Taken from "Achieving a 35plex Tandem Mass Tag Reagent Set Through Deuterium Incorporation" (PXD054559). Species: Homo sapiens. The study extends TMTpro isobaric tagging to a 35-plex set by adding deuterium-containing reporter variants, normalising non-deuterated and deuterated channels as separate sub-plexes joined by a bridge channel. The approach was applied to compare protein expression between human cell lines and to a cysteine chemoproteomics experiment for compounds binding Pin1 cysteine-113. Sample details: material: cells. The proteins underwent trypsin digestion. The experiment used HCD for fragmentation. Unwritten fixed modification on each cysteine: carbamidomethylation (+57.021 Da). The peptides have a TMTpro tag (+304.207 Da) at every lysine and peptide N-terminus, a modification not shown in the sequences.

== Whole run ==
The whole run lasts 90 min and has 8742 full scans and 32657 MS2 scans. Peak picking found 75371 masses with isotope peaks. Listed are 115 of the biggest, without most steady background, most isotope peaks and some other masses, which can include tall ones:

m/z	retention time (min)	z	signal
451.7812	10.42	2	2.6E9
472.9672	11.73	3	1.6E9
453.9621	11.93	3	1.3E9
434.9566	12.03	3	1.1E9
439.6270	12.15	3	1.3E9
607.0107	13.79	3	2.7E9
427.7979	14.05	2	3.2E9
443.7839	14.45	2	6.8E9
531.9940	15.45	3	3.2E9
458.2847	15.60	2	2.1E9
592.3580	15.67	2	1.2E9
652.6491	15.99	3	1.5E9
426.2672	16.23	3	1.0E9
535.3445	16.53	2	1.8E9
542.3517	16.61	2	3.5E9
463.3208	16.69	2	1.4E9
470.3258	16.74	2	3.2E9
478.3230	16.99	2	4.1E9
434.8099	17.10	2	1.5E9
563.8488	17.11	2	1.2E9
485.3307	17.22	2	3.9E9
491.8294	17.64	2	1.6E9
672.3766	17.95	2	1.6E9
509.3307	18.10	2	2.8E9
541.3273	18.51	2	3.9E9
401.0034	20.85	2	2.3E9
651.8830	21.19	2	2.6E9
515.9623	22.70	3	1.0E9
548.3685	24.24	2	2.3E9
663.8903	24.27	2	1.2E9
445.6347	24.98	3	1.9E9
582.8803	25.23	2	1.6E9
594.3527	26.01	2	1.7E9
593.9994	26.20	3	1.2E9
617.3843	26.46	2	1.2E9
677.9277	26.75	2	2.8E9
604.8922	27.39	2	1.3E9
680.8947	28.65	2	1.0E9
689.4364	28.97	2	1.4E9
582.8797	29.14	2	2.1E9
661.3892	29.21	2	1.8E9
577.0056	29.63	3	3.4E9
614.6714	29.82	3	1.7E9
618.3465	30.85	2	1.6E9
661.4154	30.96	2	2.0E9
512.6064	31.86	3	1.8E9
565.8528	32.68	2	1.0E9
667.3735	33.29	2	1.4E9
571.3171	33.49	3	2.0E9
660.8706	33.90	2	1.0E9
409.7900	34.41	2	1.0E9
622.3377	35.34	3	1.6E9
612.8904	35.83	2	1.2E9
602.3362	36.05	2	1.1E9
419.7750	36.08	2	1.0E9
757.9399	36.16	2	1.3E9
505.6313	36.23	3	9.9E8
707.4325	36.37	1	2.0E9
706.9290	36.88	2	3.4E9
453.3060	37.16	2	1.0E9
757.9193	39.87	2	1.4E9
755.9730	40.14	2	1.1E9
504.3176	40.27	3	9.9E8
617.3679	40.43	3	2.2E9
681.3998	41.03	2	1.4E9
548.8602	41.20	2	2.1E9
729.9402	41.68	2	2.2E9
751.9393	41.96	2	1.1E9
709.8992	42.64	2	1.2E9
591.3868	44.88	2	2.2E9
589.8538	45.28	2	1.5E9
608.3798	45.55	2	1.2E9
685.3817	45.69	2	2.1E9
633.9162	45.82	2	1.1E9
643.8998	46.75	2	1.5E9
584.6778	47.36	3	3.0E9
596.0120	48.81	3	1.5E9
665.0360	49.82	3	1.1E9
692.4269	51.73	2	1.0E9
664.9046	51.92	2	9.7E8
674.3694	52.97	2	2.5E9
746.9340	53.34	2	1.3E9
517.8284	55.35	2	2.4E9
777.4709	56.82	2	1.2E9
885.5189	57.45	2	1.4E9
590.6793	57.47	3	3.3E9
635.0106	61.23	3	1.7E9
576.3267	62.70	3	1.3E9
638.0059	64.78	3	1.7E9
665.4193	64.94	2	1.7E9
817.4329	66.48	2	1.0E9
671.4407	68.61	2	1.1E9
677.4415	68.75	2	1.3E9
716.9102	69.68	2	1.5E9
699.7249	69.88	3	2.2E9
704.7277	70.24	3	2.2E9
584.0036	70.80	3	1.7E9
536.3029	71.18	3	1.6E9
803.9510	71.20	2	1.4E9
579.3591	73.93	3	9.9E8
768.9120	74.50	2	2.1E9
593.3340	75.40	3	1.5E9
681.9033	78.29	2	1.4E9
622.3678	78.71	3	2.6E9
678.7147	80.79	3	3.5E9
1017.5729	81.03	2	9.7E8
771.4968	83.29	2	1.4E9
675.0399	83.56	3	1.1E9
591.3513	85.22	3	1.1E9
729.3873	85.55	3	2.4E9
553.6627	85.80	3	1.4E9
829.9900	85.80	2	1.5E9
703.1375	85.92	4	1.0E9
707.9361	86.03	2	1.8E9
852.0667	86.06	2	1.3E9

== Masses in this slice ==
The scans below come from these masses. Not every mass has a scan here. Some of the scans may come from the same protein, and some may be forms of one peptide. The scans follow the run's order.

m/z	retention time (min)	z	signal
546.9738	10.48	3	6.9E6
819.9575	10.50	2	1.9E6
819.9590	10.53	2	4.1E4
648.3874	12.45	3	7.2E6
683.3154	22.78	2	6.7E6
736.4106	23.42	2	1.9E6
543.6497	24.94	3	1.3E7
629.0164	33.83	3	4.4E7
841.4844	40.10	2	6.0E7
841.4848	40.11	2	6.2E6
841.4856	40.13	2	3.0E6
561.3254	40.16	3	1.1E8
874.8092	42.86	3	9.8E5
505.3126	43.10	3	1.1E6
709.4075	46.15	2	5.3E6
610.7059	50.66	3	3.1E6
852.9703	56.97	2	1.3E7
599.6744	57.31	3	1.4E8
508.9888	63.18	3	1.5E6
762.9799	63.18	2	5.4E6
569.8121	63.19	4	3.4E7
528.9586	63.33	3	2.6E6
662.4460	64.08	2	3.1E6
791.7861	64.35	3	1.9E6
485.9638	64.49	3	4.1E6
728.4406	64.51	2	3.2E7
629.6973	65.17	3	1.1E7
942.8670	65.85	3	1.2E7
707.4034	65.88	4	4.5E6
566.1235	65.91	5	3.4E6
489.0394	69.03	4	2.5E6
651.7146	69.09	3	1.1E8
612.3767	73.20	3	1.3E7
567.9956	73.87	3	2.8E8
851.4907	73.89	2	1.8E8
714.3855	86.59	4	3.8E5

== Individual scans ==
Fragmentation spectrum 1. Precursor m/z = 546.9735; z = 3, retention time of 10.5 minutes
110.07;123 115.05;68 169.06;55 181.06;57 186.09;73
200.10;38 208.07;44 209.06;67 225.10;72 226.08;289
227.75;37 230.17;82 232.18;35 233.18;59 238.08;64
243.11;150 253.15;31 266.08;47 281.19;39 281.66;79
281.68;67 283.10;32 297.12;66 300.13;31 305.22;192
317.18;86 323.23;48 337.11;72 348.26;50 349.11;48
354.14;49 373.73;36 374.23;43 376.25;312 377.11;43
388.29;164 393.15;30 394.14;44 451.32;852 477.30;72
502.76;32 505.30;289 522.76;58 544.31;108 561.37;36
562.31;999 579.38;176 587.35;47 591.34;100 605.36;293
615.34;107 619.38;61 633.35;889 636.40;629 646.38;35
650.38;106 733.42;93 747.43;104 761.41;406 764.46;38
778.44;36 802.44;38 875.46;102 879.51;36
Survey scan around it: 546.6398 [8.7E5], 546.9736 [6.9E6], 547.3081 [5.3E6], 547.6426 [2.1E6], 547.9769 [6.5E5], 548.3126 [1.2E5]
Candidates: {"AEGAQNQGQK": "99%"}
Interpreted peaks:
| m/z | ion |
|---|---|
| 186.09 | QG internal |
| 200.10 | AQ internal |
| 243.11 | QN internal |
| 281.68 | y2-NH3++ |
| 300.13 | NQG internal |
| 305.22 | cleaved tag |
| 348.26 | a1 |
| 376.25 | b1 |
| 451.32 | y1 |
| 477.30 | a2 |
| 505.30 | b2 |
| 544.31 | b3-H2O |
| 561.37 | y2-H2O |
| 562.31 | b3 |
| 579.38 | y2 |
| 605.36 | a4 |
| 615.34 | b4-H2O |
| 619.38 | y3-NH3 |
| 633.35 | b4 |
| 636.40 | y3 |
| 733.42 | a5 |
| 747.43 | y4-NH3 |
| 761.41 | b5 |
| 764.46 | y4 |
| 875.46 | b6 |

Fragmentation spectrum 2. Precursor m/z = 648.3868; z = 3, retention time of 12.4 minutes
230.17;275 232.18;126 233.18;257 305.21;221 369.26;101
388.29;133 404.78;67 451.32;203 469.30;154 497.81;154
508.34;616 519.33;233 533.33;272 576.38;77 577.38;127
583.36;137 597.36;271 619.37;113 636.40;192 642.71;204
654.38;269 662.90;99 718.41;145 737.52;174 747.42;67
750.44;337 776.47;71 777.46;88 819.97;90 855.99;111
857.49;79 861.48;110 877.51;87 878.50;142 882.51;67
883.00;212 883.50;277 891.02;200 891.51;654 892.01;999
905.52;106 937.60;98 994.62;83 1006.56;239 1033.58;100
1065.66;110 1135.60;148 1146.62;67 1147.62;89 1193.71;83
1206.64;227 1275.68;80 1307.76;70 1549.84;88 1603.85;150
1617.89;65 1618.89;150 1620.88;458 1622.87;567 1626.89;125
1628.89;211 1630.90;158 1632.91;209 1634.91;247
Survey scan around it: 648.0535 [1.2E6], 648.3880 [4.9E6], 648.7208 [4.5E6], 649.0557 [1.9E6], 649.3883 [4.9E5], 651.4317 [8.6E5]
Candidates: {"KAEGAQNQGK": "99%"}
Interpreted peaks:
| m/z | ion |
|---|---|
| 305.21 | cleaved tag |
| 369.26 | b1++ |
| 404.78 | b2++ |
| 451.32 | y1 |
| 469.30 | b3++ |
| 497.81 | b4++ |
| 508.34 | y2 |
| 533.33 | b5++ |
| 597.36 | b6++ |
| 619.37 | y3-NH3 |
| 636.40 | y3 |
| 642.71 | prec-NH3+++ |
| 654.38 | b7++ |
| 718.41 | b8++ |
| 737.52 | b1 |
| 750.44 | y4 |
| 861.48 | y5-NH3 |
| 878.50 | y5 |
| 937.60 | b3 |
| 994.62 | b4 |
| 1006.56 | y7 |
| 1065.66 | b5 |
| 1135.60 | y8 |
| 1193.71 | b6 |
| 1206.64 | y9 |
| 1307.76 | b7 |

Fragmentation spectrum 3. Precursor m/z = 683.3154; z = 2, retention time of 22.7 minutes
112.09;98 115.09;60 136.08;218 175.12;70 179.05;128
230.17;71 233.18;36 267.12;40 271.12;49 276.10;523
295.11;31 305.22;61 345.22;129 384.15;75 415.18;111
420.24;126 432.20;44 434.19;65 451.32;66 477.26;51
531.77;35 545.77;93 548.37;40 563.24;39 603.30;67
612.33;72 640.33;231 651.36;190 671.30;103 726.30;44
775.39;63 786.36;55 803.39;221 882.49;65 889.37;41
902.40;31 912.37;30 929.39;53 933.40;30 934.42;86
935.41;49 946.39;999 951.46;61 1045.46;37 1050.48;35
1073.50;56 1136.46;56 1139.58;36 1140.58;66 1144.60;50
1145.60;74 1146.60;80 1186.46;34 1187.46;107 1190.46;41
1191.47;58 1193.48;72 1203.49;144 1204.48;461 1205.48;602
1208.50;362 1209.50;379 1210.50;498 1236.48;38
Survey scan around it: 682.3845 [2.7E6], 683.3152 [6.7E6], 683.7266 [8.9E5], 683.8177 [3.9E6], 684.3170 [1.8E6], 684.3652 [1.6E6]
Candidates: {"DGYYMRPC": "99%"}
Interpreted peaks:
| m/z | ion |
|---|---|
| 112.09 | R-NH3 immonium |
| 136.08 | Y immonium |
| 179.05 | y1 |
| 276.10 | y2 |
| 305.22 | cleaved tag |
| 384.15 | GYY internal |
| 415.18 | y3-NH3 |
| 420.24 | b1 |
| 432.20 | y3 |
| 477.26 | b2 |
| 545.77 | b6++ |
| 563.24 | y4 |
| 612.33 | a3 |
| 640.33 | b3 |
| 726.30 | y5 |
| 775.39 | a4 |
| 803.39 | b4 |
| 889.37 | y6 |
| 934.42 | b5 |
| 946.39 | y7 |
| 1073.50 | b6-NH3 |

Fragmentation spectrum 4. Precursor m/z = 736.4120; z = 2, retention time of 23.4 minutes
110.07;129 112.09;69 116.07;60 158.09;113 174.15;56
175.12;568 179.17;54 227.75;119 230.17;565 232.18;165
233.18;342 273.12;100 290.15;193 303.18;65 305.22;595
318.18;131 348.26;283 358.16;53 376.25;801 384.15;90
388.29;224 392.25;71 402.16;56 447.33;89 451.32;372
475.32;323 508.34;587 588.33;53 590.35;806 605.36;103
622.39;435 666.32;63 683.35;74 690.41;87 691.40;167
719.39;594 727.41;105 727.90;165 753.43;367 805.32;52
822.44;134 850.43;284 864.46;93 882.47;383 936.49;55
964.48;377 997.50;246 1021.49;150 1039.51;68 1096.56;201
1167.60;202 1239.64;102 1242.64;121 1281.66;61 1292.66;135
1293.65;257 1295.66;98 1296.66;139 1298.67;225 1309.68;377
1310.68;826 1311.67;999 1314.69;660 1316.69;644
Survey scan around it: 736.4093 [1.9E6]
Candidates: {"AVDEMNGK": "90%"}
Interpreted peaks:
| m/z | ion |
|---|---|
| 305.22 | cleaved tag |
| 348.26 | a1 |
| 376.25 | b1 |
| 447.33 | a2 |
| 451.32 | y1 |
| 475.32 | b2 |
| 508.34 | y2 |
| 590.35 | b3 |
| 605.36 | y3-NH3 |
| 622.39 | y3 |
| 691.40 | a4 |
| 719.39 | b4 |
| 727.41 | prec-H2O++ |
| 727.90 | prec-NH3++ |
| 753.43 | y4 |
| 822.44 | a5 |
| 850.43 | b5 |
| 864.46 | y5-H2O |
| 882.47 | y5 |
| 936.49 | a6 |
| 964.48 | b6 |
| 997.50 | y6 |
| 1021.49 | b7 |
| 1096.56 | y7 |

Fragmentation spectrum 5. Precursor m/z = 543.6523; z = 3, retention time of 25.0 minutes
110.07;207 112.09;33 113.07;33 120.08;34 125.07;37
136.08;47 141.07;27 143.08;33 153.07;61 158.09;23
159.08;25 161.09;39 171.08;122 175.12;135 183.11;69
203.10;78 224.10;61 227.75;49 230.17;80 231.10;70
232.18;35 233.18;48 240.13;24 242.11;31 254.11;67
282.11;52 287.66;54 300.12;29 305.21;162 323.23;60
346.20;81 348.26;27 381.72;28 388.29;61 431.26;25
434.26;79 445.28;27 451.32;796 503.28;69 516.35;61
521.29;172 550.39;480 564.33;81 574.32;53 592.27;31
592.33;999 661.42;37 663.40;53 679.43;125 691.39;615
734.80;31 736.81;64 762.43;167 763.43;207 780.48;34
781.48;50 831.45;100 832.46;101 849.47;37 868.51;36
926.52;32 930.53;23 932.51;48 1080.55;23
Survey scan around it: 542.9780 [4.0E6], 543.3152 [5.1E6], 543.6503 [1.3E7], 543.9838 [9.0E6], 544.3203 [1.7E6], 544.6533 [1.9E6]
Candidates: {"ESAVASTEVK": "99%"}
Interpreted peaks:
| m/z | ion |
|---|---|
| 141.07 | SA-H2O internal |
| 159.08 | SA internal |
| 203.10 | TE-CO internal |
| 231.10 | TE internal |
| 305.21 | cleaved tag |
| 434.26 | b1 |
| 451.32 | y1 |
| 503.28 | b2-H2O |
| 521.29 | b2 |
| 550.39 | y2 |
| 564.33 | a3 |
| 574.32 | b3-H2O |
| 592.33 | b3 |
| 661.42 | y3-H2O |
| 663.40 | a4 |
| 679.43 | y3 |
| 691.39 | b4 |
| 762.43 | b5 |
| 780.48 | y4 |
| 831.45 | b6-H2O |
| 832.46 | b6-H2O iso1 |
| 849.47 | b6 |
| 932.51 | b7-H2O |

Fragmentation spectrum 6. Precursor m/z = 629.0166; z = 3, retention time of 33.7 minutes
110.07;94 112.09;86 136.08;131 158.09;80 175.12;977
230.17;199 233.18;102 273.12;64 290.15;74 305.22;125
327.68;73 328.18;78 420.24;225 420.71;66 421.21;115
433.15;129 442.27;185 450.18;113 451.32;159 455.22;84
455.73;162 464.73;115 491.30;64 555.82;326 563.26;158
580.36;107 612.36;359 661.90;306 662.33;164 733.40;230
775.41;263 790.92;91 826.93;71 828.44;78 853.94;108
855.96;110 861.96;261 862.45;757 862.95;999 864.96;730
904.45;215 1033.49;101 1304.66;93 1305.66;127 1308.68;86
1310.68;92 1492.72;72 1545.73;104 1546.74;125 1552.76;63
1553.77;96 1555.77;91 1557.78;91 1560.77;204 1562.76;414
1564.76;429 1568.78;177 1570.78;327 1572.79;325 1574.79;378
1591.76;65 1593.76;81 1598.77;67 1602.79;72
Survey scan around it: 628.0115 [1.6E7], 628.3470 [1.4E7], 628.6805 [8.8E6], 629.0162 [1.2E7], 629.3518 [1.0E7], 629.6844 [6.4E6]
Candidates: {"DKEEIVICDR": "99%"}
Interpreted peaks:
| m/z | ion |
|---|---|
| 112.09 | R-NH3 immonium |
| 158.09 | y1-NH3 |
| 175.12 | y1 |
| 273.12 | y2-NH3 |
| 290.15 | y2 |
| 305.22 | cleaved tag |
| 420.24 | b1 |
| 433.15 | y3-NH3 |
| 450.18 | y3 |
| 491.30 | b3++ |
| 555.82 | b4++ |
| 563.26 | y4 |
| 612.36 | b5++ |
| 661.90 | b6++ |
| 662.33 | y5 |
| 733.40 | y9++ |
| 775.41 | y6 |
| 855.96 | b9++ |
| 904.45 | y7 |
| 1033.49 | y8 |

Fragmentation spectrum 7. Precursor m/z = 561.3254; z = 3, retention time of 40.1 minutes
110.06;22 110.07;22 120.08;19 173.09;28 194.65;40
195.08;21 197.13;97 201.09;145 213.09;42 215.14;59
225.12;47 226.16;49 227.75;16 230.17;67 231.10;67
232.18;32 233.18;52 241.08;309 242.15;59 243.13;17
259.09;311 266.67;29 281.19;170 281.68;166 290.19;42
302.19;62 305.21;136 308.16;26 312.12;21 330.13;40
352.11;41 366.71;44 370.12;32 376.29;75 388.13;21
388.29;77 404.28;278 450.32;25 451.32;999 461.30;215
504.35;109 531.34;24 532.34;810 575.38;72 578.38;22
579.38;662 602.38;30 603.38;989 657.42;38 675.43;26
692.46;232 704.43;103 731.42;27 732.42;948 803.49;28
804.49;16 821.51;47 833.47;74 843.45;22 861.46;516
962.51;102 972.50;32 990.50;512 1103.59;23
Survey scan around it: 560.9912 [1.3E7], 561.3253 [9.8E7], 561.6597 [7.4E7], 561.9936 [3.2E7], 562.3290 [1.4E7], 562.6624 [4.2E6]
Candidates: {"VGAAEEELQK": "99%"}
Interpreted peaks:
| m/z | ion |
|---|---|
| 173.09 | AE-CO internal |
| 201.09 | AE internal |
| 215.14 | EL-CO internal |
| 225.12 | EL-H2O internal |
| 226.16 | y1++ |
| 231.10 | EE-CO internal |
| 241.08 | EE-H2O internal |
| 242.15 | LQ internal |
| 243.13 | EL internal |
| 259.09 | EE internal |
| 281.68 | y2-NH3++ |
| 290.19 | y2++ |
| 305.21 | cleaved tag |
| 312.12 | AEE-H2O internal |
| 330.13 | AEE internal |
| 370.12 | EEE-H2O internal |
| 376.29 | a1 |
| 388.13 | EEE internal |
| 404.28 | b1 |
| 451.32 | y1 |
| 461.30 | b2 |
| 504.35 | a3 |
| 532.34 | b3 |
| 575.38 | a4 |
| 579.38 | y2 |
| 603.38 | b4 |
| 675.43 | y3-NH3 |
| 692.46 | y3 |
| 704.43 | a5 |
| 732.42 | b5 |
| 803.49 | y4-H2O |
| 821.51 | y4 |
| 833.47 | a6 |
| 843.45 | b6-H2O |
| 861.46 | b6 |
| 962.51 | a7 |
| 972.50 | b7-H2O |
| 990.50 | b7 |
| 1103.59 | b8 |

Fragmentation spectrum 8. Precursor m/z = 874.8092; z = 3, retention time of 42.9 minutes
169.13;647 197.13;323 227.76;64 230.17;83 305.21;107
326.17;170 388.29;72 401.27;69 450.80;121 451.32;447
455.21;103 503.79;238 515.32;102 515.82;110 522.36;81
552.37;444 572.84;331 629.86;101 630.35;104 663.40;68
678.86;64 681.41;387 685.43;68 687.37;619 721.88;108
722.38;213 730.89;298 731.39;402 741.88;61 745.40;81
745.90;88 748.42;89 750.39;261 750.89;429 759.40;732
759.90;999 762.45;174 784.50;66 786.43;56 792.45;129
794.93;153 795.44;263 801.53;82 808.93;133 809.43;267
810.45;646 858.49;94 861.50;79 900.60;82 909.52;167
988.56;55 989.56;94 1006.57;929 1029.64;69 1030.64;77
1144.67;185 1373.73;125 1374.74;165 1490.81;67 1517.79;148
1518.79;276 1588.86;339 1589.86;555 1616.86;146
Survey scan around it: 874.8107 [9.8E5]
Candidates: {"RGALVVEDNDSGVPVEETK": "99%"}
Interpreted peaks:
| m/z | ion |
|---|---|
| 169.13 | VP-CO internal |
| 197.13 | VP internal |
| 305.21 | cleaved tag |
| 326.17 | PVE internal |
| 401.27 | b5++ |
| 450.80 | b6++ |
| 451.32 | y1 |
| 455.21 | PVEE internal |
| 503.79 | y6++ |
| 515.32 | b7++ |
| 515.82 | b7++ iso1 |
| 552.37 | y2 |
| 572.84 | b8++ |
| 629.86 | b9++ |
| 630.35 | b9++ iso1 |
| 663.40 | y3-H2O |
| 681.41 | y3 |
| 685.43 | b4-NH3 |
| 687.37 | b10++ |
| 721.88 | b11-H2O++ |
| 730.89 | b11++ |
| 731.39 | b11++ iso1 |
| 750.39 | b12-H2O++ |
| 750.89 | b12-H2O++ iso1 |
| 759.40 | b12++ |
| 759.90 | b12++ iso1 |
| 784.50 | b5-NH3 |
| 792.45 | y4-H2O |
| 801.53 | b5 |
| 808.93 | b13++ |
| 810.45 | y4 |
| 900.60 | b6 |
| 909.52 | y5 |
| 988.56 | y6-H2O |
| 1006.57 | y6 |
| 1029.64 | b7 |
| 1030.64 | b7 iso1 |
| 1144.67 | b8 |
| 1373.73 | b10 |
| 1374.74 | b10 iso1 |
| 1517.79 | b12 |
| 1588.86 | a13 |
| 1589.86 | a13 iso1 |
| 1616.86 | b13 |

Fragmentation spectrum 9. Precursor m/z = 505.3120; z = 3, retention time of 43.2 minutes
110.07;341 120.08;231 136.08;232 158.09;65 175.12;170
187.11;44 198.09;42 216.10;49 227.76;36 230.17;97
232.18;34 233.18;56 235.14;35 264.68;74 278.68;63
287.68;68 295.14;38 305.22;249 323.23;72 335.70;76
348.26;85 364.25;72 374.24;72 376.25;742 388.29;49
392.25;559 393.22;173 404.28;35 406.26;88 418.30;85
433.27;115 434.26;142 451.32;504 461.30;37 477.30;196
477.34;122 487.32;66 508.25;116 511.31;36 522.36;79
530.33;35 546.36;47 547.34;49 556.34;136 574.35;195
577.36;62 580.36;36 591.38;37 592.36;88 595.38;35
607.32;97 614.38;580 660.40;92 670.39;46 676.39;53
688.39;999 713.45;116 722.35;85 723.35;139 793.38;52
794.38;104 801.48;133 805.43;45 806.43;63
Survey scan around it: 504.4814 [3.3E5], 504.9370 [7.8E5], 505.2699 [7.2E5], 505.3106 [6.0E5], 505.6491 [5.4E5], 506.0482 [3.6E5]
Candidates: {"APTNIVYK": "99%"}
Interpreted peaks:
| m/z | ion |
|---|---|
| 136.08 | Y immonium |
| 198.09 | TN-H2O internal |
| 216.10 | TN internal |
| 305.22 | cleaved tag |
| 348.26 | a1 |
| 376.25 | b1 |
| 451.32 | y1 |
| 546.36 | a3 |
| 556.34 | b3-H2O |
| 574.35 | b3 |
| 614.38 | y2 |
| 660.40 | a4 |
| 670.39 | b4-H2O |
| 688.39 | b4 |
| 713.45 | y3 |
| 801.48 | b5 |

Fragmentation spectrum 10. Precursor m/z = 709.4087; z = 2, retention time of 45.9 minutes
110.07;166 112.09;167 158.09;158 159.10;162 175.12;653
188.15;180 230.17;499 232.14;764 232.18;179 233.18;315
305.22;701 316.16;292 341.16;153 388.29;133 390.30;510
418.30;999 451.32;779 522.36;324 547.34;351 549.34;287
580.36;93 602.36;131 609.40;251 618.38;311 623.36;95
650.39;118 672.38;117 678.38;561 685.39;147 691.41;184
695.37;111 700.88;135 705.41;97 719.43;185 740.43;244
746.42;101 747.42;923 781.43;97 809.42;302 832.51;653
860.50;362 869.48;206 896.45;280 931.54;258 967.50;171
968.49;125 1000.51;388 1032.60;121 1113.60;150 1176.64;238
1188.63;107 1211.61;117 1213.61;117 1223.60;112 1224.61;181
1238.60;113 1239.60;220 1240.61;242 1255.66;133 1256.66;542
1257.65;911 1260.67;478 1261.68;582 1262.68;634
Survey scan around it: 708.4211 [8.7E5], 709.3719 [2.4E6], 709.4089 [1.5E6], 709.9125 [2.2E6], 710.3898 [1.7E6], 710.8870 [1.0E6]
Candidates: {"IMEMSAK": "99%"}
Interpreted peaks:
| m/z | ion |
|---|---|
| 305.22 | cleaved tag |
| 390.30 | a1 |
| 418.30 | b1 |
| 451.32 | y1 |
| 522.36 | y2 |
| 549.34 | b2 |
| 609.40 | y3 |
| 650.39 | a3 |
| 678.38 | b3 |
| 740.43 | y4 |
| 781.43 | a4 |
| 809.42 | b4 |
| 869.48 | y5 |
| 896.45 | b5 |
| 967.50 | b6 |
| 1000.51 | y6 |

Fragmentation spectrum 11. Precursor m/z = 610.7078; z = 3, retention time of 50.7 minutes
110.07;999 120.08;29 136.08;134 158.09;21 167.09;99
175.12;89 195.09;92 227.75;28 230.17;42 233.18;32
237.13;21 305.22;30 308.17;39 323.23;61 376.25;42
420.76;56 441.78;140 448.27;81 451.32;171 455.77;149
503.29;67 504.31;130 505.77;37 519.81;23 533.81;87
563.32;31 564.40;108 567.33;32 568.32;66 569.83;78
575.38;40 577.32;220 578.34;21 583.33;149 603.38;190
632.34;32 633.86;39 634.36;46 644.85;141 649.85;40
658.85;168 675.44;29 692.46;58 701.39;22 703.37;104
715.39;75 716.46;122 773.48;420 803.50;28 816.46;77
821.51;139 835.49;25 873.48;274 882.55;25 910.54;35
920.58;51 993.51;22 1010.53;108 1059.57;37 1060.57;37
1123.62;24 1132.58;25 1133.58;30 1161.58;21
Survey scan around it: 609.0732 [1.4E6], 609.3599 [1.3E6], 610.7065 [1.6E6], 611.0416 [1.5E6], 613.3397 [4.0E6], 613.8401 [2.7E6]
Candidates: {"AQVLGHVEQLK": "99%"}
Interpreted peaks:
| m/z | ion |
|---|---|
| 110.07 | H immonium |
| 167.09 | GH-CO internal |
| 195.09 | GH internal |
| 237.13 | HV internal |
| 305.22 | cleaved tag |
| 308.17 | LGH internal |
| 376.25 | b1 |
| 451.32 | y1 |
| 455.77 | b6++ |
| 504.31 | b2 |
| 564.40 | y2 |
| 569.83 | b8++ |
| 575.38 | a3 |
| 603.38 | b3 |
| 633.86 | b9++ |
| 634.36 | b9++ iso1 |
| 675.44 | y3-NH3 |
| 692.46 | y3 |
| 716.46 | b4 |
| 773.48 | b5 |
| 803.50 | y4-H2O |
| 821.51 | y4 |
| 882.55 | a6 |
| 910.54 | b6 |
| 920.58 | y5 |

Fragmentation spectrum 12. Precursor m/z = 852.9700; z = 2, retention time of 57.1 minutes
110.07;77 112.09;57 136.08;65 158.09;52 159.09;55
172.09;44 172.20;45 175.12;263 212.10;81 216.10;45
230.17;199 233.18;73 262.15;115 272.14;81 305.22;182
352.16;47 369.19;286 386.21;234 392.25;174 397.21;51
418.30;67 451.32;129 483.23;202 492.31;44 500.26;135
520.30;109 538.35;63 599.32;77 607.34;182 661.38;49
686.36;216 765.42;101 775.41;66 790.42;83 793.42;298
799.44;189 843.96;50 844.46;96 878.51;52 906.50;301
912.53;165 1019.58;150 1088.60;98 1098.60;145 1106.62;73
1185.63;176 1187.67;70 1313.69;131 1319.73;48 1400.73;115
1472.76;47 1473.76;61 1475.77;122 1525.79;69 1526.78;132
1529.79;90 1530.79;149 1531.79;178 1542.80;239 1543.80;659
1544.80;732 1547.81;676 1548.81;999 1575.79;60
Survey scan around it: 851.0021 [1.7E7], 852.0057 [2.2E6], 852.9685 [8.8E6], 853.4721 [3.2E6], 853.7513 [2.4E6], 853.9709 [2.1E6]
Candidates: {"SQSWILSVNPNR": "99%"}
Interpreted peaks:
| m/z | ion |
|---|---|
| 112.09 | R-NH3 immonium |
| 158.09 | y1-NH3 |
| 159.09 | W immonium |
| 175.12 | y1 |
| 212.10 | NP internal |
| 216.10 | QS internal |
| 272.14 | y2-NH3 |
| 305.22 | cleaved tag |
| 369.19 | y3-NH3 |
| 386.21 | y3 |
| 392.25 | b1 |
| 483.23 | y4-NH3 |
| 492.31 | a2 |
| 500.26 | y4 |
| 520.30 | b2 |
| 599.32 | y5 |
| 607.34 | b3 |
| 686.36 | y6 |
| 765.42 | a4 |
| 775.41 | b4-H2O |
| 793.42 | b4 |
| 799.44 | y7 |
| 843.96 | prec-H2O++ |
| 844.46 | prec-NH3++ |
| 878.51 | a5 |
| 906.50 | b5 |
| 912.53 | y8 |
| 1019.58 | b6 |
| 1088.60 | b7-H2O |
| 1098.60 | y9 |
| 1106.62 | b7 |
| 1185.63 | y10 |
| 1187.67 | b8-H2O |
| 1313.69 | y11 |
| 1319.73 | b9 |

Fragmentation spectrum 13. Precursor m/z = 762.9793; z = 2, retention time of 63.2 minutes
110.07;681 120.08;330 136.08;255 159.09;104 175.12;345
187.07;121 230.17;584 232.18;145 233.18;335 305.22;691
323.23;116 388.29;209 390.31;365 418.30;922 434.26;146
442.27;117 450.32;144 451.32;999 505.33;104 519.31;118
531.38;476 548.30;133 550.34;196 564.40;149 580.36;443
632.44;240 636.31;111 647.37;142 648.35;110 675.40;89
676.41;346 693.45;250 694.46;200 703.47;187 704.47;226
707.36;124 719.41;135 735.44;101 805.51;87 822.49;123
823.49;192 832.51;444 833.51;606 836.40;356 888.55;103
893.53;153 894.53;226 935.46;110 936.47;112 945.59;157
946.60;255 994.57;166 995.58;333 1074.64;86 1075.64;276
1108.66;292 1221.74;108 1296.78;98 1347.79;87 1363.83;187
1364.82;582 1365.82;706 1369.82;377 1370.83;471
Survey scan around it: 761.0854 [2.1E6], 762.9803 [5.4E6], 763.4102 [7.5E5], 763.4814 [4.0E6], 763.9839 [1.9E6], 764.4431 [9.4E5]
Candidates: {"LLTAEIEK": "99%"}
Interpreted peaks:
| m/z | ion |
|---|---|
| 305.22 | cleaved tag |
| 390.31 | a1 |
| 418.30 | b1 |
| 451.32 | y1 |
| 531.38 | b2 |
| 580.36 | y2 |
| 632.44 | b3 |
| 693.45 | y3 |
| 703.47 | b4 |
| 822.49 | y4 |
| 832.51 | b5 |
| 893.53 | y5 |
| 945.59 | b6 |
| 994.57 | y6 |
| 1074.64 | b7 |

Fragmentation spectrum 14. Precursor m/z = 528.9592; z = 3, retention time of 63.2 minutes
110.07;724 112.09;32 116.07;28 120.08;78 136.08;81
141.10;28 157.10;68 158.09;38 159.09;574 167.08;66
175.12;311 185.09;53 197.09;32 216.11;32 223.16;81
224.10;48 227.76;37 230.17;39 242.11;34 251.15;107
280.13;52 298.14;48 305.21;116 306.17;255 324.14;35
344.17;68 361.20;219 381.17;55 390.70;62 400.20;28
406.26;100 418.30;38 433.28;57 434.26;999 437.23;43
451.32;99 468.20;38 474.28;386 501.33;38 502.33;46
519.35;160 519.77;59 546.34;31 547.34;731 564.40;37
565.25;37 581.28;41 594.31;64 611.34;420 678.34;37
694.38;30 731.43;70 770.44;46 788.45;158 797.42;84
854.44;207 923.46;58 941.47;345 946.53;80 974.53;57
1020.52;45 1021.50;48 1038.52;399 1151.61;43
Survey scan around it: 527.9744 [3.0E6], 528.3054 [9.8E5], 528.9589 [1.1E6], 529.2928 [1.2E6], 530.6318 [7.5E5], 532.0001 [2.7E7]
Candidates: {"EIPSGWHLWR": "99%"}
Interpreted peaks:
| m/z | ion |
|---|---|
| 110.07 | H immonium |
| 112.09 | R-NH3 immonium |
| 157.10 | PS-CO internal |
| 158.09 | y1-NH3 |
| 159.09 | W immonium |
| 167.08 | PS-H2O internal |
| 175.12 | y1 |
| 185.09 | PS internal |
| 223.16 | HL-CO internal |
| 224.10 | PSG-H2O internal |
| 242.11 | PSG internal |
| 251.15 | HL internal |
| 305.21 | cleaved tag |
| 306.17 | y4++ |
| 324.14 | WH internal |
| 344.17 | y2-NH3 |
| 361.20 | y2 |
| 381.17 | GWH internal |
| 390.70 | y5-NH3++ |
| 406.26 | a1 |
| 434.26 | b1 |
| 437.23 | WHL internal |
| 468.20 | SGWH internal |
| 474.28 | y3 |
| 519.35 | a2 |
| 519.77 | y8++ |
| 547.34 | b2 |
| 565.25 | PSGWH internal |
| 594.31 | y4-NH3 |
| 611.34 | y4 |
| 678.34 | PSGWHL internal |
| 731.43 | b4 |
| 770.44 | b5-H2O |
| 788.45 | b5 |
| 797.42 | y5 |
| 854.44 | y6 |
| 923.46 | y7-H2O |
| 941.47 | y7 |
| 946.53 | a6 |
| 974.53 | b6 |
| 1020.52 | y8-H2O |
| 1021.50 | y8-NH3 |
| 1038.52 | y8 |
| 1151.61 | y9 |

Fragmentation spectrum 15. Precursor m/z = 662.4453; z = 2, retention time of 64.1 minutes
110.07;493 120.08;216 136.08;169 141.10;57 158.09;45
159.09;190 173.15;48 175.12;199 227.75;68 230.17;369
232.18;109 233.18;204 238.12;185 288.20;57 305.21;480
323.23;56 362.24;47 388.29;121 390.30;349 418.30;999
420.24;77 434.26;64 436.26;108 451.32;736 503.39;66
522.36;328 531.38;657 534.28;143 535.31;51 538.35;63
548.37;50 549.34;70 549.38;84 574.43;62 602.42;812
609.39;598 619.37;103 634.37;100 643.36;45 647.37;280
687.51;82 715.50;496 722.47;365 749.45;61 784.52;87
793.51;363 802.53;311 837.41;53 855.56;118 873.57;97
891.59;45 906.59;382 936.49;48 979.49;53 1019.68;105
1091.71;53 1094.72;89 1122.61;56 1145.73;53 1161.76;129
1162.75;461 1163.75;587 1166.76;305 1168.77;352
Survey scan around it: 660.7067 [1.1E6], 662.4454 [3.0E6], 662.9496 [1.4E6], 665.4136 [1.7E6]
Candidates: {"LLALSAK": "99%"}
Interpreted peaks:
| m/z | ion |
|---|---|
| 305.21 | cleaved tag |
| 390.30 | a1 |
| 418.30 | b1 |
| 451.32 | y1 |
| 503.39 | a2 |
| 522.36 | y2 |
| 531.38 | b2 |
| 574.43 | a3 |
| 602.42 | b3 |
| 609.39 | y3 |
| 687.51 | a4 |
| 715.50 | b4 |
| 722.47 | y4 |
| 784.52 | b5-H2O |
| 793.51 | y5 |
| 802.53 | b5 |
| 855.56 | b6-H2O |
| 873.57 | b6 |
| 906.59 | y6 |

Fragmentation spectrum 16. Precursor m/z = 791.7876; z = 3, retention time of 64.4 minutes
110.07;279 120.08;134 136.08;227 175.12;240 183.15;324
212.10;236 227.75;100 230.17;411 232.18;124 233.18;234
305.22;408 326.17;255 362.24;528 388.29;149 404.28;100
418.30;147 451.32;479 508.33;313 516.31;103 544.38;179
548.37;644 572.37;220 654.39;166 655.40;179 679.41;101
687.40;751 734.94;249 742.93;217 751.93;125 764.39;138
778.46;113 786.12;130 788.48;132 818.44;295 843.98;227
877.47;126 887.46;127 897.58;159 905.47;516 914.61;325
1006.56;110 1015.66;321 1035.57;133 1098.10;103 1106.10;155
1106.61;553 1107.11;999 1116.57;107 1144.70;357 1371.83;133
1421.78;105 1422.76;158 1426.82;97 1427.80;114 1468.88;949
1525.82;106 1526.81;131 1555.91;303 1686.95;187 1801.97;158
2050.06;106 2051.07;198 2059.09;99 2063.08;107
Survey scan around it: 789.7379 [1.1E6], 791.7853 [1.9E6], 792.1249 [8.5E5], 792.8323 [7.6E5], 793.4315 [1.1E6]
Candidates: {"GPIDMSPNIETPLRPK": "99%"}
Interpreted peaks:
| m/z | ion |
|---|---|
| 212.10 | PN internal |
| 305.22 | cleaved tag |
| 326.17 | PID internal |
| 362.24 | b1 |
| 451.32 | y1 |
| 508.33 | y6++ |
| 544.38 | a3 |
| 548.37 | y2 |
| 572.37 | b3 |
| 687.40 | b4 |
| 734.94 | y10++ |
| 778.46 | y11++ |
| 786.12 | prec-NH3+++ |
| 818.44 | b5 |
| 843.98 | y12++ |
| 887.46 | b6-H2O |
| 897.58 | y5-NH3 |
| 905.47 | b6 |
| 914.61 | y5 |
| 1006.56 | y15++ |
| 1015.66 | y6 |
| 1116.57 | b8 |
| 1144.70 | y7 |
| 1371.83 | y9 |
| 1468.88 | y10 |
| 1555.91 | y11 |
| 1686.95 | y12 |
| 1801.97 | y13 |

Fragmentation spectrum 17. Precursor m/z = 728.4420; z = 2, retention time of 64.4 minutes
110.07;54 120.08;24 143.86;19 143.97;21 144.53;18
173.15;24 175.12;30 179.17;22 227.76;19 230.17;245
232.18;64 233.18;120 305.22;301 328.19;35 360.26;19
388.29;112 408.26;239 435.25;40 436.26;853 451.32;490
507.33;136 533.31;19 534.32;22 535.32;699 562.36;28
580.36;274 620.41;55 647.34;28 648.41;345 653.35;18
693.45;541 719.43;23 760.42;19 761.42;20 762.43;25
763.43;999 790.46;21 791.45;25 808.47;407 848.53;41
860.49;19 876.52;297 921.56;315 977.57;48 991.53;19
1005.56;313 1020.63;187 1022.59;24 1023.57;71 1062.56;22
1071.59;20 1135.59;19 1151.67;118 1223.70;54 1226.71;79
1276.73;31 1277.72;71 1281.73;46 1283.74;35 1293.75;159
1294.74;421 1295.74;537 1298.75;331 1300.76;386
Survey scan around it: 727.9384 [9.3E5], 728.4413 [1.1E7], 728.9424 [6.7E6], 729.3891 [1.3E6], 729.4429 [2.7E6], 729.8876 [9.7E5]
Candidates: {"MVIDLEK": "99%"}
Interpreted peaks:
| m/z | ion |
|---|---|
| 305.22 | cleaved tag |
| 328.19 | VID internal |
| 408.26 | a1 |
| 436.26 | b1 |
| 451.32 | y1 |
| 507.33 | a2 |
| 535.32 | b2 |
| 562.36 | y2-H2O |
| 580.36 | y2 |
| 620.41 | a3 |
| 648.41 | b3 |
| 693.45 | y3 |
| 719.43 | prec-H2O++ |
| 763.43 | b4 |
| 790.46 | y4-H2O |
| 791.45 | y4-NH3 |
| 808.47 | y4 |
| 848.53 | a5 |
| 876.52 | b5 |
| 921.56 | y5 |
| 977.57 | a6 |
| 1005.56 | b6 |
| 1020.63 | y6 |

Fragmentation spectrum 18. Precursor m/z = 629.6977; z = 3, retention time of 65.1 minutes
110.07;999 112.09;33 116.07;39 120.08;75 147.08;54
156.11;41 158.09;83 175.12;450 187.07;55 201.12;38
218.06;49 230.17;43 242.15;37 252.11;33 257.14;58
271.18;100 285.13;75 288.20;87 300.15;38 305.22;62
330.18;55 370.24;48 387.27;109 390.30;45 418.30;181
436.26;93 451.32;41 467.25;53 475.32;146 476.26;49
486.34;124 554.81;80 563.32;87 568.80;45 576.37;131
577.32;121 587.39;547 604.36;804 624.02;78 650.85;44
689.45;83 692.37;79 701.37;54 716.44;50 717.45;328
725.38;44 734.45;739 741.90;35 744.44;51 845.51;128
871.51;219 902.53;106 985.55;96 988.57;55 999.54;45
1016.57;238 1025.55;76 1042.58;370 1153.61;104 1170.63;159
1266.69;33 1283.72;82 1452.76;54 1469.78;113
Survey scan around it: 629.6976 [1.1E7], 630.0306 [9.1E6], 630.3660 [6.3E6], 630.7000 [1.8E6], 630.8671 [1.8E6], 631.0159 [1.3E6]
Candidates: {"LGELQGNHFTVVLR": "99%"}
Interpreted peaks:
| m/z | ion |
|---|---|
| 110.07 | H immonium |
| 112.09 | R-NH3 immonium |
| 120.08 | F immonium |
| 158.09 | y1-NH3 |
| 175.12 | y1 |
| 187.07 | GE internal |
| 201.12 | TV internal |
| 242.15 | LQ internal |
| 252.11 | NH internal |
| 257.14 | HF-CO internal |
| 271.18 | y2-NH3 |
| 285.13 | HF internal |
| 288.20 | y2 |
| 300.15 | GEL internal |
| 305.22 | cleaved tag |
| 370.24 | y3-NH3 |
| 387.27 | y3 |
| 390.30 | a1 |
| 418.30 | b1 |
| 436.26 | y7++ |
| 475.32 | b2 |
| 486.34 | y4 |
| 568.80 | b8-NH3++ |
| 576.37 | a3 |
| 577.32 | b8++ |
| 587.39 | y5 |
| 604.36 | b3 |
| 624.02 | prec-NH3+++ |
| 650.85 | b9++ |
| 689.45 | a4 |
| 692.37 | b10-H2O++ |
| 701.37 | b10++ |
| 716.44 | y6-H2O |
| 717.45 | b4 |
| 734.45 | y6 |
| 741.90 | b11-H2O++ |
| 845.51 | b5 |
| 871.51 | y7 |
| 902.53 | b6 |
| 985.55 | y8 |
| 988.57 | a7 |
| 999.54 | b7-NH3 |
| 1016.57 | b7 |
| 1025.55 | y9-NH3 |
| 1042.58 | y9 |
| 1170.63 | y10 |
| 1266.69 | y11-NH3 |
| 1283.72 | y11 |
| 1452.76 | y13-NH3 |
| 1469.78 | y13 |

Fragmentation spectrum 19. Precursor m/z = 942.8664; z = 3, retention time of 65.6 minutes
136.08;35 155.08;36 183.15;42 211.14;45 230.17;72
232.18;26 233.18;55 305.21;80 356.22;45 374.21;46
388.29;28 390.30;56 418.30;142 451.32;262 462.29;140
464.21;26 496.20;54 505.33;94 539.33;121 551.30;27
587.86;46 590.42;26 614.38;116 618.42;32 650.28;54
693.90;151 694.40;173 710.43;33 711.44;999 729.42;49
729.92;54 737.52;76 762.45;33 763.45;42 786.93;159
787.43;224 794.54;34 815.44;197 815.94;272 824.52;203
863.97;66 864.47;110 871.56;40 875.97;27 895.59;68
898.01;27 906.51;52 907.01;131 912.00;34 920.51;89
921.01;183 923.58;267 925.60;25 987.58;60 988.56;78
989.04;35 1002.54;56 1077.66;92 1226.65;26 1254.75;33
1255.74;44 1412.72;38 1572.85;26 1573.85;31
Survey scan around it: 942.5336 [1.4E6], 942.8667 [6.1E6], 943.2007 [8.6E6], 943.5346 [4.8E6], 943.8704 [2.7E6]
Candidates: {"KGEPGPPDADGPLYLPYK": "99%"}
Interpreted peaks:
| m/z | ion |
|---|---|
| 136.08 | Y immonium |
| 155.08 | PG internal |
| 183.15 | PL-CO internal |
| 211.14 | PL internal |
| 305.21 | cleaved tag |
| 356.22 | y3++ |
| 374.21 | PLY internal |
| 451.32 | y1 |
| 462.29 | b3++ |
| 464.21 | PGPPD internal |
| 496.20 | PPDAD internal |
| 539.33 | b5++ |
| 587.86 | b6++ |
| 614.38 | y2 |
| 693.90 | b8++ |
| 694.40 | b8++ iso1 |
| 711.44 | y3 |
| 729.42 | b9++ |
| 729.92 | b9++ iso1 |
| 737.52 | b1 |
| 786.93 | b10++ |
| 787.43 | b10++ iso1 |
| 794.54 | b2 |
| 815.44 | b11++ |
| 815.94 | b11++ iso1 |
| 824.52 | y4 |
| 863.97 | b12++ |
| 864.47 | b12++ iso1 |
| 895.59 | a3 |
| 912.00 | b13-NH3++ |
| 920.51 | b13++ |
| 921.01 | b13++ iso1 |
| 923.58 | b3 |
| 987.58 | y5 |
| 1077.66 | b5 |
| 1254.75 | y8 |
| 1255.74 | y8 iso1 |
| 1572.85 | b10 |
| 1573.85 | b10 iso1 |

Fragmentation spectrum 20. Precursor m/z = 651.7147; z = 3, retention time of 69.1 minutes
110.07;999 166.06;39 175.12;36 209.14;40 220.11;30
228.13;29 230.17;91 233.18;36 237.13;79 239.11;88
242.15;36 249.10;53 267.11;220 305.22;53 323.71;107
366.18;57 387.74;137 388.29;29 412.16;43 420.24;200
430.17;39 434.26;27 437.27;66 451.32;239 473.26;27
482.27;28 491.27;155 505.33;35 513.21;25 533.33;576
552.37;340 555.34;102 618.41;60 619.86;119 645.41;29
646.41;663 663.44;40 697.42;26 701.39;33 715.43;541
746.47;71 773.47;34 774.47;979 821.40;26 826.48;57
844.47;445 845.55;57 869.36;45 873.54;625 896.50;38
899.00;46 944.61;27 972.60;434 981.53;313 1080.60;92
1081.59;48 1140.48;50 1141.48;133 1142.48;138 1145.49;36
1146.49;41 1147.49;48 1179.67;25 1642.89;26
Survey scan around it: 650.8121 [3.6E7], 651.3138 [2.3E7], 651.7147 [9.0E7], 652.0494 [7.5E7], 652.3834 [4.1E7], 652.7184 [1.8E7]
Candidates: {"DLIQVVHEYTK": "99%"}
Interpreted peaks:
| m/z | ion |
|---|---|
| 110.07 | H immonium |
| 209.14 | VH-CO internal |
| 228.13 | QV internal |
| 237.13 | VH internal |
| 239.11 | HE-CO internal |
| 242.15 | IQ internal |
| 249.10 | HE-H2O internal |
| 267.11 | HE internal |
| 305.22 | cleaved tag |
| 366.18 | VHE internal |
| 412.16 | HEY-H2O internal |
| 420.24 | b1 |
| 430.17 | HEY internal |
| 451.32 | y1 |
| 482.27 | y5-H2O++ |
| 491.27 | y5++ |
| 505.33 | a2 |
| 533.33 | b2 |
| 552.37 | y2 |
| 555.34 | b7++ |
| 618.41 | a3 |
| 619.86 | b8++ |
| 646.41 | b3 |
| 697.42 | y3-H2O |
| 701.39 | b9++ |
| 715.43 | y3 |
| 746.47 | a4 |
| 774.47 | b4 |
| 844.47 | y4 |
| 873.54 | b5 |
| 944.61 | a6 |
| 972.60 | b6 |
| 981.53 | y5 |
| 1080.60 | y6 |
| 1179.67 | y7 |

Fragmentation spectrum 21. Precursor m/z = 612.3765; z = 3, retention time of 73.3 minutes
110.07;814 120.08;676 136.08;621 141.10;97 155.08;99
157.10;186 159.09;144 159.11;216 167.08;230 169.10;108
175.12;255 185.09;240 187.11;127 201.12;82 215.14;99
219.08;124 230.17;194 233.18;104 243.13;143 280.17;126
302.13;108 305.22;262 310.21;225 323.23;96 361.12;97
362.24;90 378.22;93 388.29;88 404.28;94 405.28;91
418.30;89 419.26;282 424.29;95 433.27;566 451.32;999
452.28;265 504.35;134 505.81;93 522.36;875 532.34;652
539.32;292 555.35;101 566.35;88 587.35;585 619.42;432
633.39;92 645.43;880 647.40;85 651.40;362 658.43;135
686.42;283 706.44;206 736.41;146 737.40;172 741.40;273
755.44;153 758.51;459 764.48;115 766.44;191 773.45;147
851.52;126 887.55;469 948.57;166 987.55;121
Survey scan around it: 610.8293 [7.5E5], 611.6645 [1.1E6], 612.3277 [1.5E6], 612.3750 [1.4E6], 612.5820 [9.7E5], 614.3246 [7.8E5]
Candidates: {"NLLLEPSLEAK": "99%"}
Interpreted peaks:
| m/z | ion |
|---|---|
| 157.10 | PS-CO internal |
| 167.08 | PS-H2O internal |
| 185.09 | PS internal |
| 201.12 | SL internal |
| 215.14 | LE-CO internal |
| 243.13 | LE internal |
| 305.22 | cleaved tag |
| 419.26 | b1 |
| 451.32 | y1 |
| 504.35 | a2 |
| 522.36 | y2 |
| 532.34 | b2 |
| 633.39 | y3-H2O |
| 645.43 | b3 |
| 651.40 | y3 |
| 758.51 | b4 |
| 764.48 | y4 |
| 851.52 | y5 |
| 887.55 | b5 |
| 948.57 | y6 |
Apparently also in the isolation window: GAPGVSVDMNITYMSPAK/4 at m/z 612.33, with b2 433.27, b4 587.35, b5 686.42, y4 706.44, b6 773.45, b8 987.55

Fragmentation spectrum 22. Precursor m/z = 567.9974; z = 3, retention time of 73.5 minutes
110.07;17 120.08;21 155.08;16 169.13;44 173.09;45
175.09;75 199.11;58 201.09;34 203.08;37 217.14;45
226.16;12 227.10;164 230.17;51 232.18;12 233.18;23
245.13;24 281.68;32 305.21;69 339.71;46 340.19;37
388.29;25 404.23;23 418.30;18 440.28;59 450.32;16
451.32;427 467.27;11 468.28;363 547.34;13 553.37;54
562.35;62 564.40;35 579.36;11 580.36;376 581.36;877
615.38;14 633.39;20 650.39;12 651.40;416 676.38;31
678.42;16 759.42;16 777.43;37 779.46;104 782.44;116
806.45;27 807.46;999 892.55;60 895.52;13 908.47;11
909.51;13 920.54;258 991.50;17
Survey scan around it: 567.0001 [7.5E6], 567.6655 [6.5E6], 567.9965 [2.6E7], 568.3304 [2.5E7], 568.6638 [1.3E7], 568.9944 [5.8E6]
Candidates: {"YLPELMAEK": "99%"}
Interpreted peaks:
| m/z | ion |
|---|---|
| 173.09 | AE-CO internal |
| 175.09 | MA-CO internal |
| 199.11 | PE-CO internal |
| 201.09 | AE internal |
| 203.08 | MA internal |
| 217.14 | LM-CO internal |
| 226.16 | y1++ |
| 227.10 | PE internal |
| 245.13 | LM internal |
| 281.68 | y2-H2O++ |
| 305.21 | cleaved tag |
| 340.19 | LPE internal |
| 440.28 | a1 |
| 451.32 | y1 |
| 468.28 | b1 |
| 553.37 | a2 |
| 562.35 | y2-H2O |
| 580.36 | y2 |
| 581.36 | b2 |
| 633.39 | y3-H2O |
| 651.40 | y3 |
| 678.42 | b3 |
| 779.46 | a4 |
| 782.44 | y4 |
| 807.46 | b4 |
| 892.55 | a5 |
| 895.52 | y5 |
| 920.54 | b5 |

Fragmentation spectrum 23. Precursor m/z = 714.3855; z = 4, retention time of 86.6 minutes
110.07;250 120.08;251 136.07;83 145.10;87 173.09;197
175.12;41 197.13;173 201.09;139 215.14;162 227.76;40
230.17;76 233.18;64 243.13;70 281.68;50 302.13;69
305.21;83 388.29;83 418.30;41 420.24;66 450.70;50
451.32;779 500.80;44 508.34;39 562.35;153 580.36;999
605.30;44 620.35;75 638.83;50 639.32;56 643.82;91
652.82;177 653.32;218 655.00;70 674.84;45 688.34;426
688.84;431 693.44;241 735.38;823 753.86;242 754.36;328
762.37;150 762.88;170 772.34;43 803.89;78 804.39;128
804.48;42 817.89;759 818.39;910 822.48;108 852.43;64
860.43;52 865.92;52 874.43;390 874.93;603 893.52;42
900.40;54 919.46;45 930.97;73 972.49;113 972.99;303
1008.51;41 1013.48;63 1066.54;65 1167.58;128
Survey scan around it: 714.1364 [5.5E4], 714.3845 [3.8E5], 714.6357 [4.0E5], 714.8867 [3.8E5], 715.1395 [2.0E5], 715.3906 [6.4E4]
Relative to scan 13, the neutral mass is about 1329.57 Da heavier. Shared peaks include scan 13's y1, y2, y3, y4 and y5.
Candidates: {"DSLDPSFTHAMQLLTAEIEK": "99%"}
Interpreted peaks:
| m/z | ion |
|---|---|
| 110.07 | H immonium |
| 120.08 | F immonium |
| 145.10 | TA-CO internal |
| 173.09 | TA internal |
| 197.13 | LT-H2O internal |
| 201.09 | AE internal |
| 215.14 | LT internal |
| 243.13 | EI internal |
| 281.68 | y2-H2O++ |
| 302.13 | TAE internal |
| 305.21 | cleaved tag |
| 420.24 | b1 |
| 451.32 | y1 |
| 562.35 | y2-H2O |
| 580.36 | y2 |
| 620.35 | b3 |
| 643.82 | b9-H2O++ |
| 652.82 | b9++ |
| 653.32 | b9++ iso1 |
| 688.34 | b10++ |
| 688.84 | b10++ iso1 |
| 693.44 | y3 |
| 735.38 | b4 |
| 753.86 | b11++ |
| 754.36 | b11++ iso1 |
| 804.48 | y4-H2O |
| 817.89 | b12++ |
| 818.39 | b12++ iso1 |
| 822.48 | y4 |
| 865.92 | b13-NH3++ |
| 874.43 | b13++ |
| 874.93 | b13++ iso1 |
| 893.52 | y5 |
| 919.46 | b6 |
| 930.97 | b14++ |
| 972.49 | b15-H2O++ |
| 972.99 | b15-NH3++ |
| 1008.51 | b16-NH3++ |
| 1066.54 | b7 |
| 1167.58 | b8 |

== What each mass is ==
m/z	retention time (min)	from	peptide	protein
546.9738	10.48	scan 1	AEGAQNQGQK	RRBP1
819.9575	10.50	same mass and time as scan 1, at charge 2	AEGAQNQGQK	RRBP1
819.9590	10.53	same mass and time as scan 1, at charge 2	AEGAQNQGQK	RRBP1
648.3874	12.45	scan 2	KAEGAQNQGK	RRBP1
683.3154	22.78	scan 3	DGYYMRPC	ALDH9A1
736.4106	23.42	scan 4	AVDEMNGK	PABPC1 (or a close relative)
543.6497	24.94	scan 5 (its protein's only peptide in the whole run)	ESAVASTEVK	HDAC4 (rests on one peptide)
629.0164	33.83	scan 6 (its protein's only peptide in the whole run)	DKEEIVICDR	UBQLN4 (rests on one peptide)
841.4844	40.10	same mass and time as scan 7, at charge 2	VGAAEEELQK	RRBP1
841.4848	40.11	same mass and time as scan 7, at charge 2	VGAAEEELQK	RRBP1
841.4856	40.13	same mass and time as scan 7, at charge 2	VGAAEEELQK	RRBP1
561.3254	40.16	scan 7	VGAAEEELQK	RRBP1
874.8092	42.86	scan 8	RGALVVEDNDSGVPVEETK	PUS7
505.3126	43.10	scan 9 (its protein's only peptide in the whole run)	APTNIVYK	RPA2 (rests on one peptide)
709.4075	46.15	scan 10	IMEMSAK	ALDH9A1
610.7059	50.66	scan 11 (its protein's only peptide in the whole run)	AQVLGHVEQLK	PHLDB1 (rests on one peptide)
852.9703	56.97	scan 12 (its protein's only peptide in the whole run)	SQSWILSVNPNR	TEX10 (rests on one peptide)
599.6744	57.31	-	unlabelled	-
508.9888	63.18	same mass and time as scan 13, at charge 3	LLTAEIEK	KHDRBS1
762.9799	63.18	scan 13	LLTAEIEK	KHDRBS1
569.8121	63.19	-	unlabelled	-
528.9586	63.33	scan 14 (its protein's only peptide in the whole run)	EIPSGWHLWR	UBR2 (rests on one peptide)
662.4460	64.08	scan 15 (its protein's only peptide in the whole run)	LLALSAK	FAAP100 (rests on one peptide)
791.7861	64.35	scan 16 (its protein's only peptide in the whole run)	GPIDMSPNIETPLRPK	ZNF518B (rests on one peptide)
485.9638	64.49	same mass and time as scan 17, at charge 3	MVIDLEK	SYF2
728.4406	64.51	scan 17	MVIDLEK	SYF2
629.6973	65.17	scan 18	LGELQGNHFTVVLR	PUS7
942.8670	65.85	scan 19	KGEPGPPDADGPLYLPYK	RRBP1
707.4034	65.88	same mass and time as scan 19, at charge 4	KGEPGPPDADGPLYLPYK	RRBP1
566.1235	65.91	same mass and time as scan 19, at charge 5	KGEPGPPDADGPLYLPYK	RRBP1
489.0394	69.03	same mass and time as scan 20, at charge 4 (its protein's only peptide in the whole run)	DLIQVVHEYTK	MIA3 (rests on one peptide)
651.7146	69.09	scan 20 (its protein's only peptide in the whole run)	DLIQVVHEYTK	MIA3 (rests on one peptide)
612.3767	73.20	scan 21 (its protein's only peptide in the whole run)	NLLLEPSLEAK	VPS37A (rests on one peptide)
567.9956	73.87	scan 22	YLPELMAEK	KHDRBS1 (or a close relative)
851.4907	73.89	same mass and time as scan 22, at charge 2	YLPELMAEK	KHDRBS1 (or a close relative)
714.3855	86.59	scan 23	DSLDPSFTHAMQLLTAEIEK	KHDRBS1

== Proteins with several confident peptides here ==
- Scans 1, 2, 7 and 19: 4 peptides of Ribosome-binding protein 1 (RRBP1, Q9P2E9). These scans cover residues 261-270, 502-511, 634-651 and 1160-1169 of its 1410 residues.
- Scans 3 and 10: 2 peptides of 4-trimethylaminobutyraldehyde dehydrogenase (ALDH9A1, P49189). These scans cover residues 240-246 and 369-376 of its 494 residues.
- Scans 8 and 18: 2 peptides of Pseudouridylate synthase 7 homolog (PUS7, Q96PZ0). These scans cover residues 13-31 and 337-350 of its 661 residues.
- Scans 13, 22 and 23: 3 peptides of KH domain-containing, RNA-binding, signal transduction-associated protein 1 (KHDRBS1, Q07666). These scans cover residues 103-131 of its 443 residues. 1 of the peptides could also come from a close relative.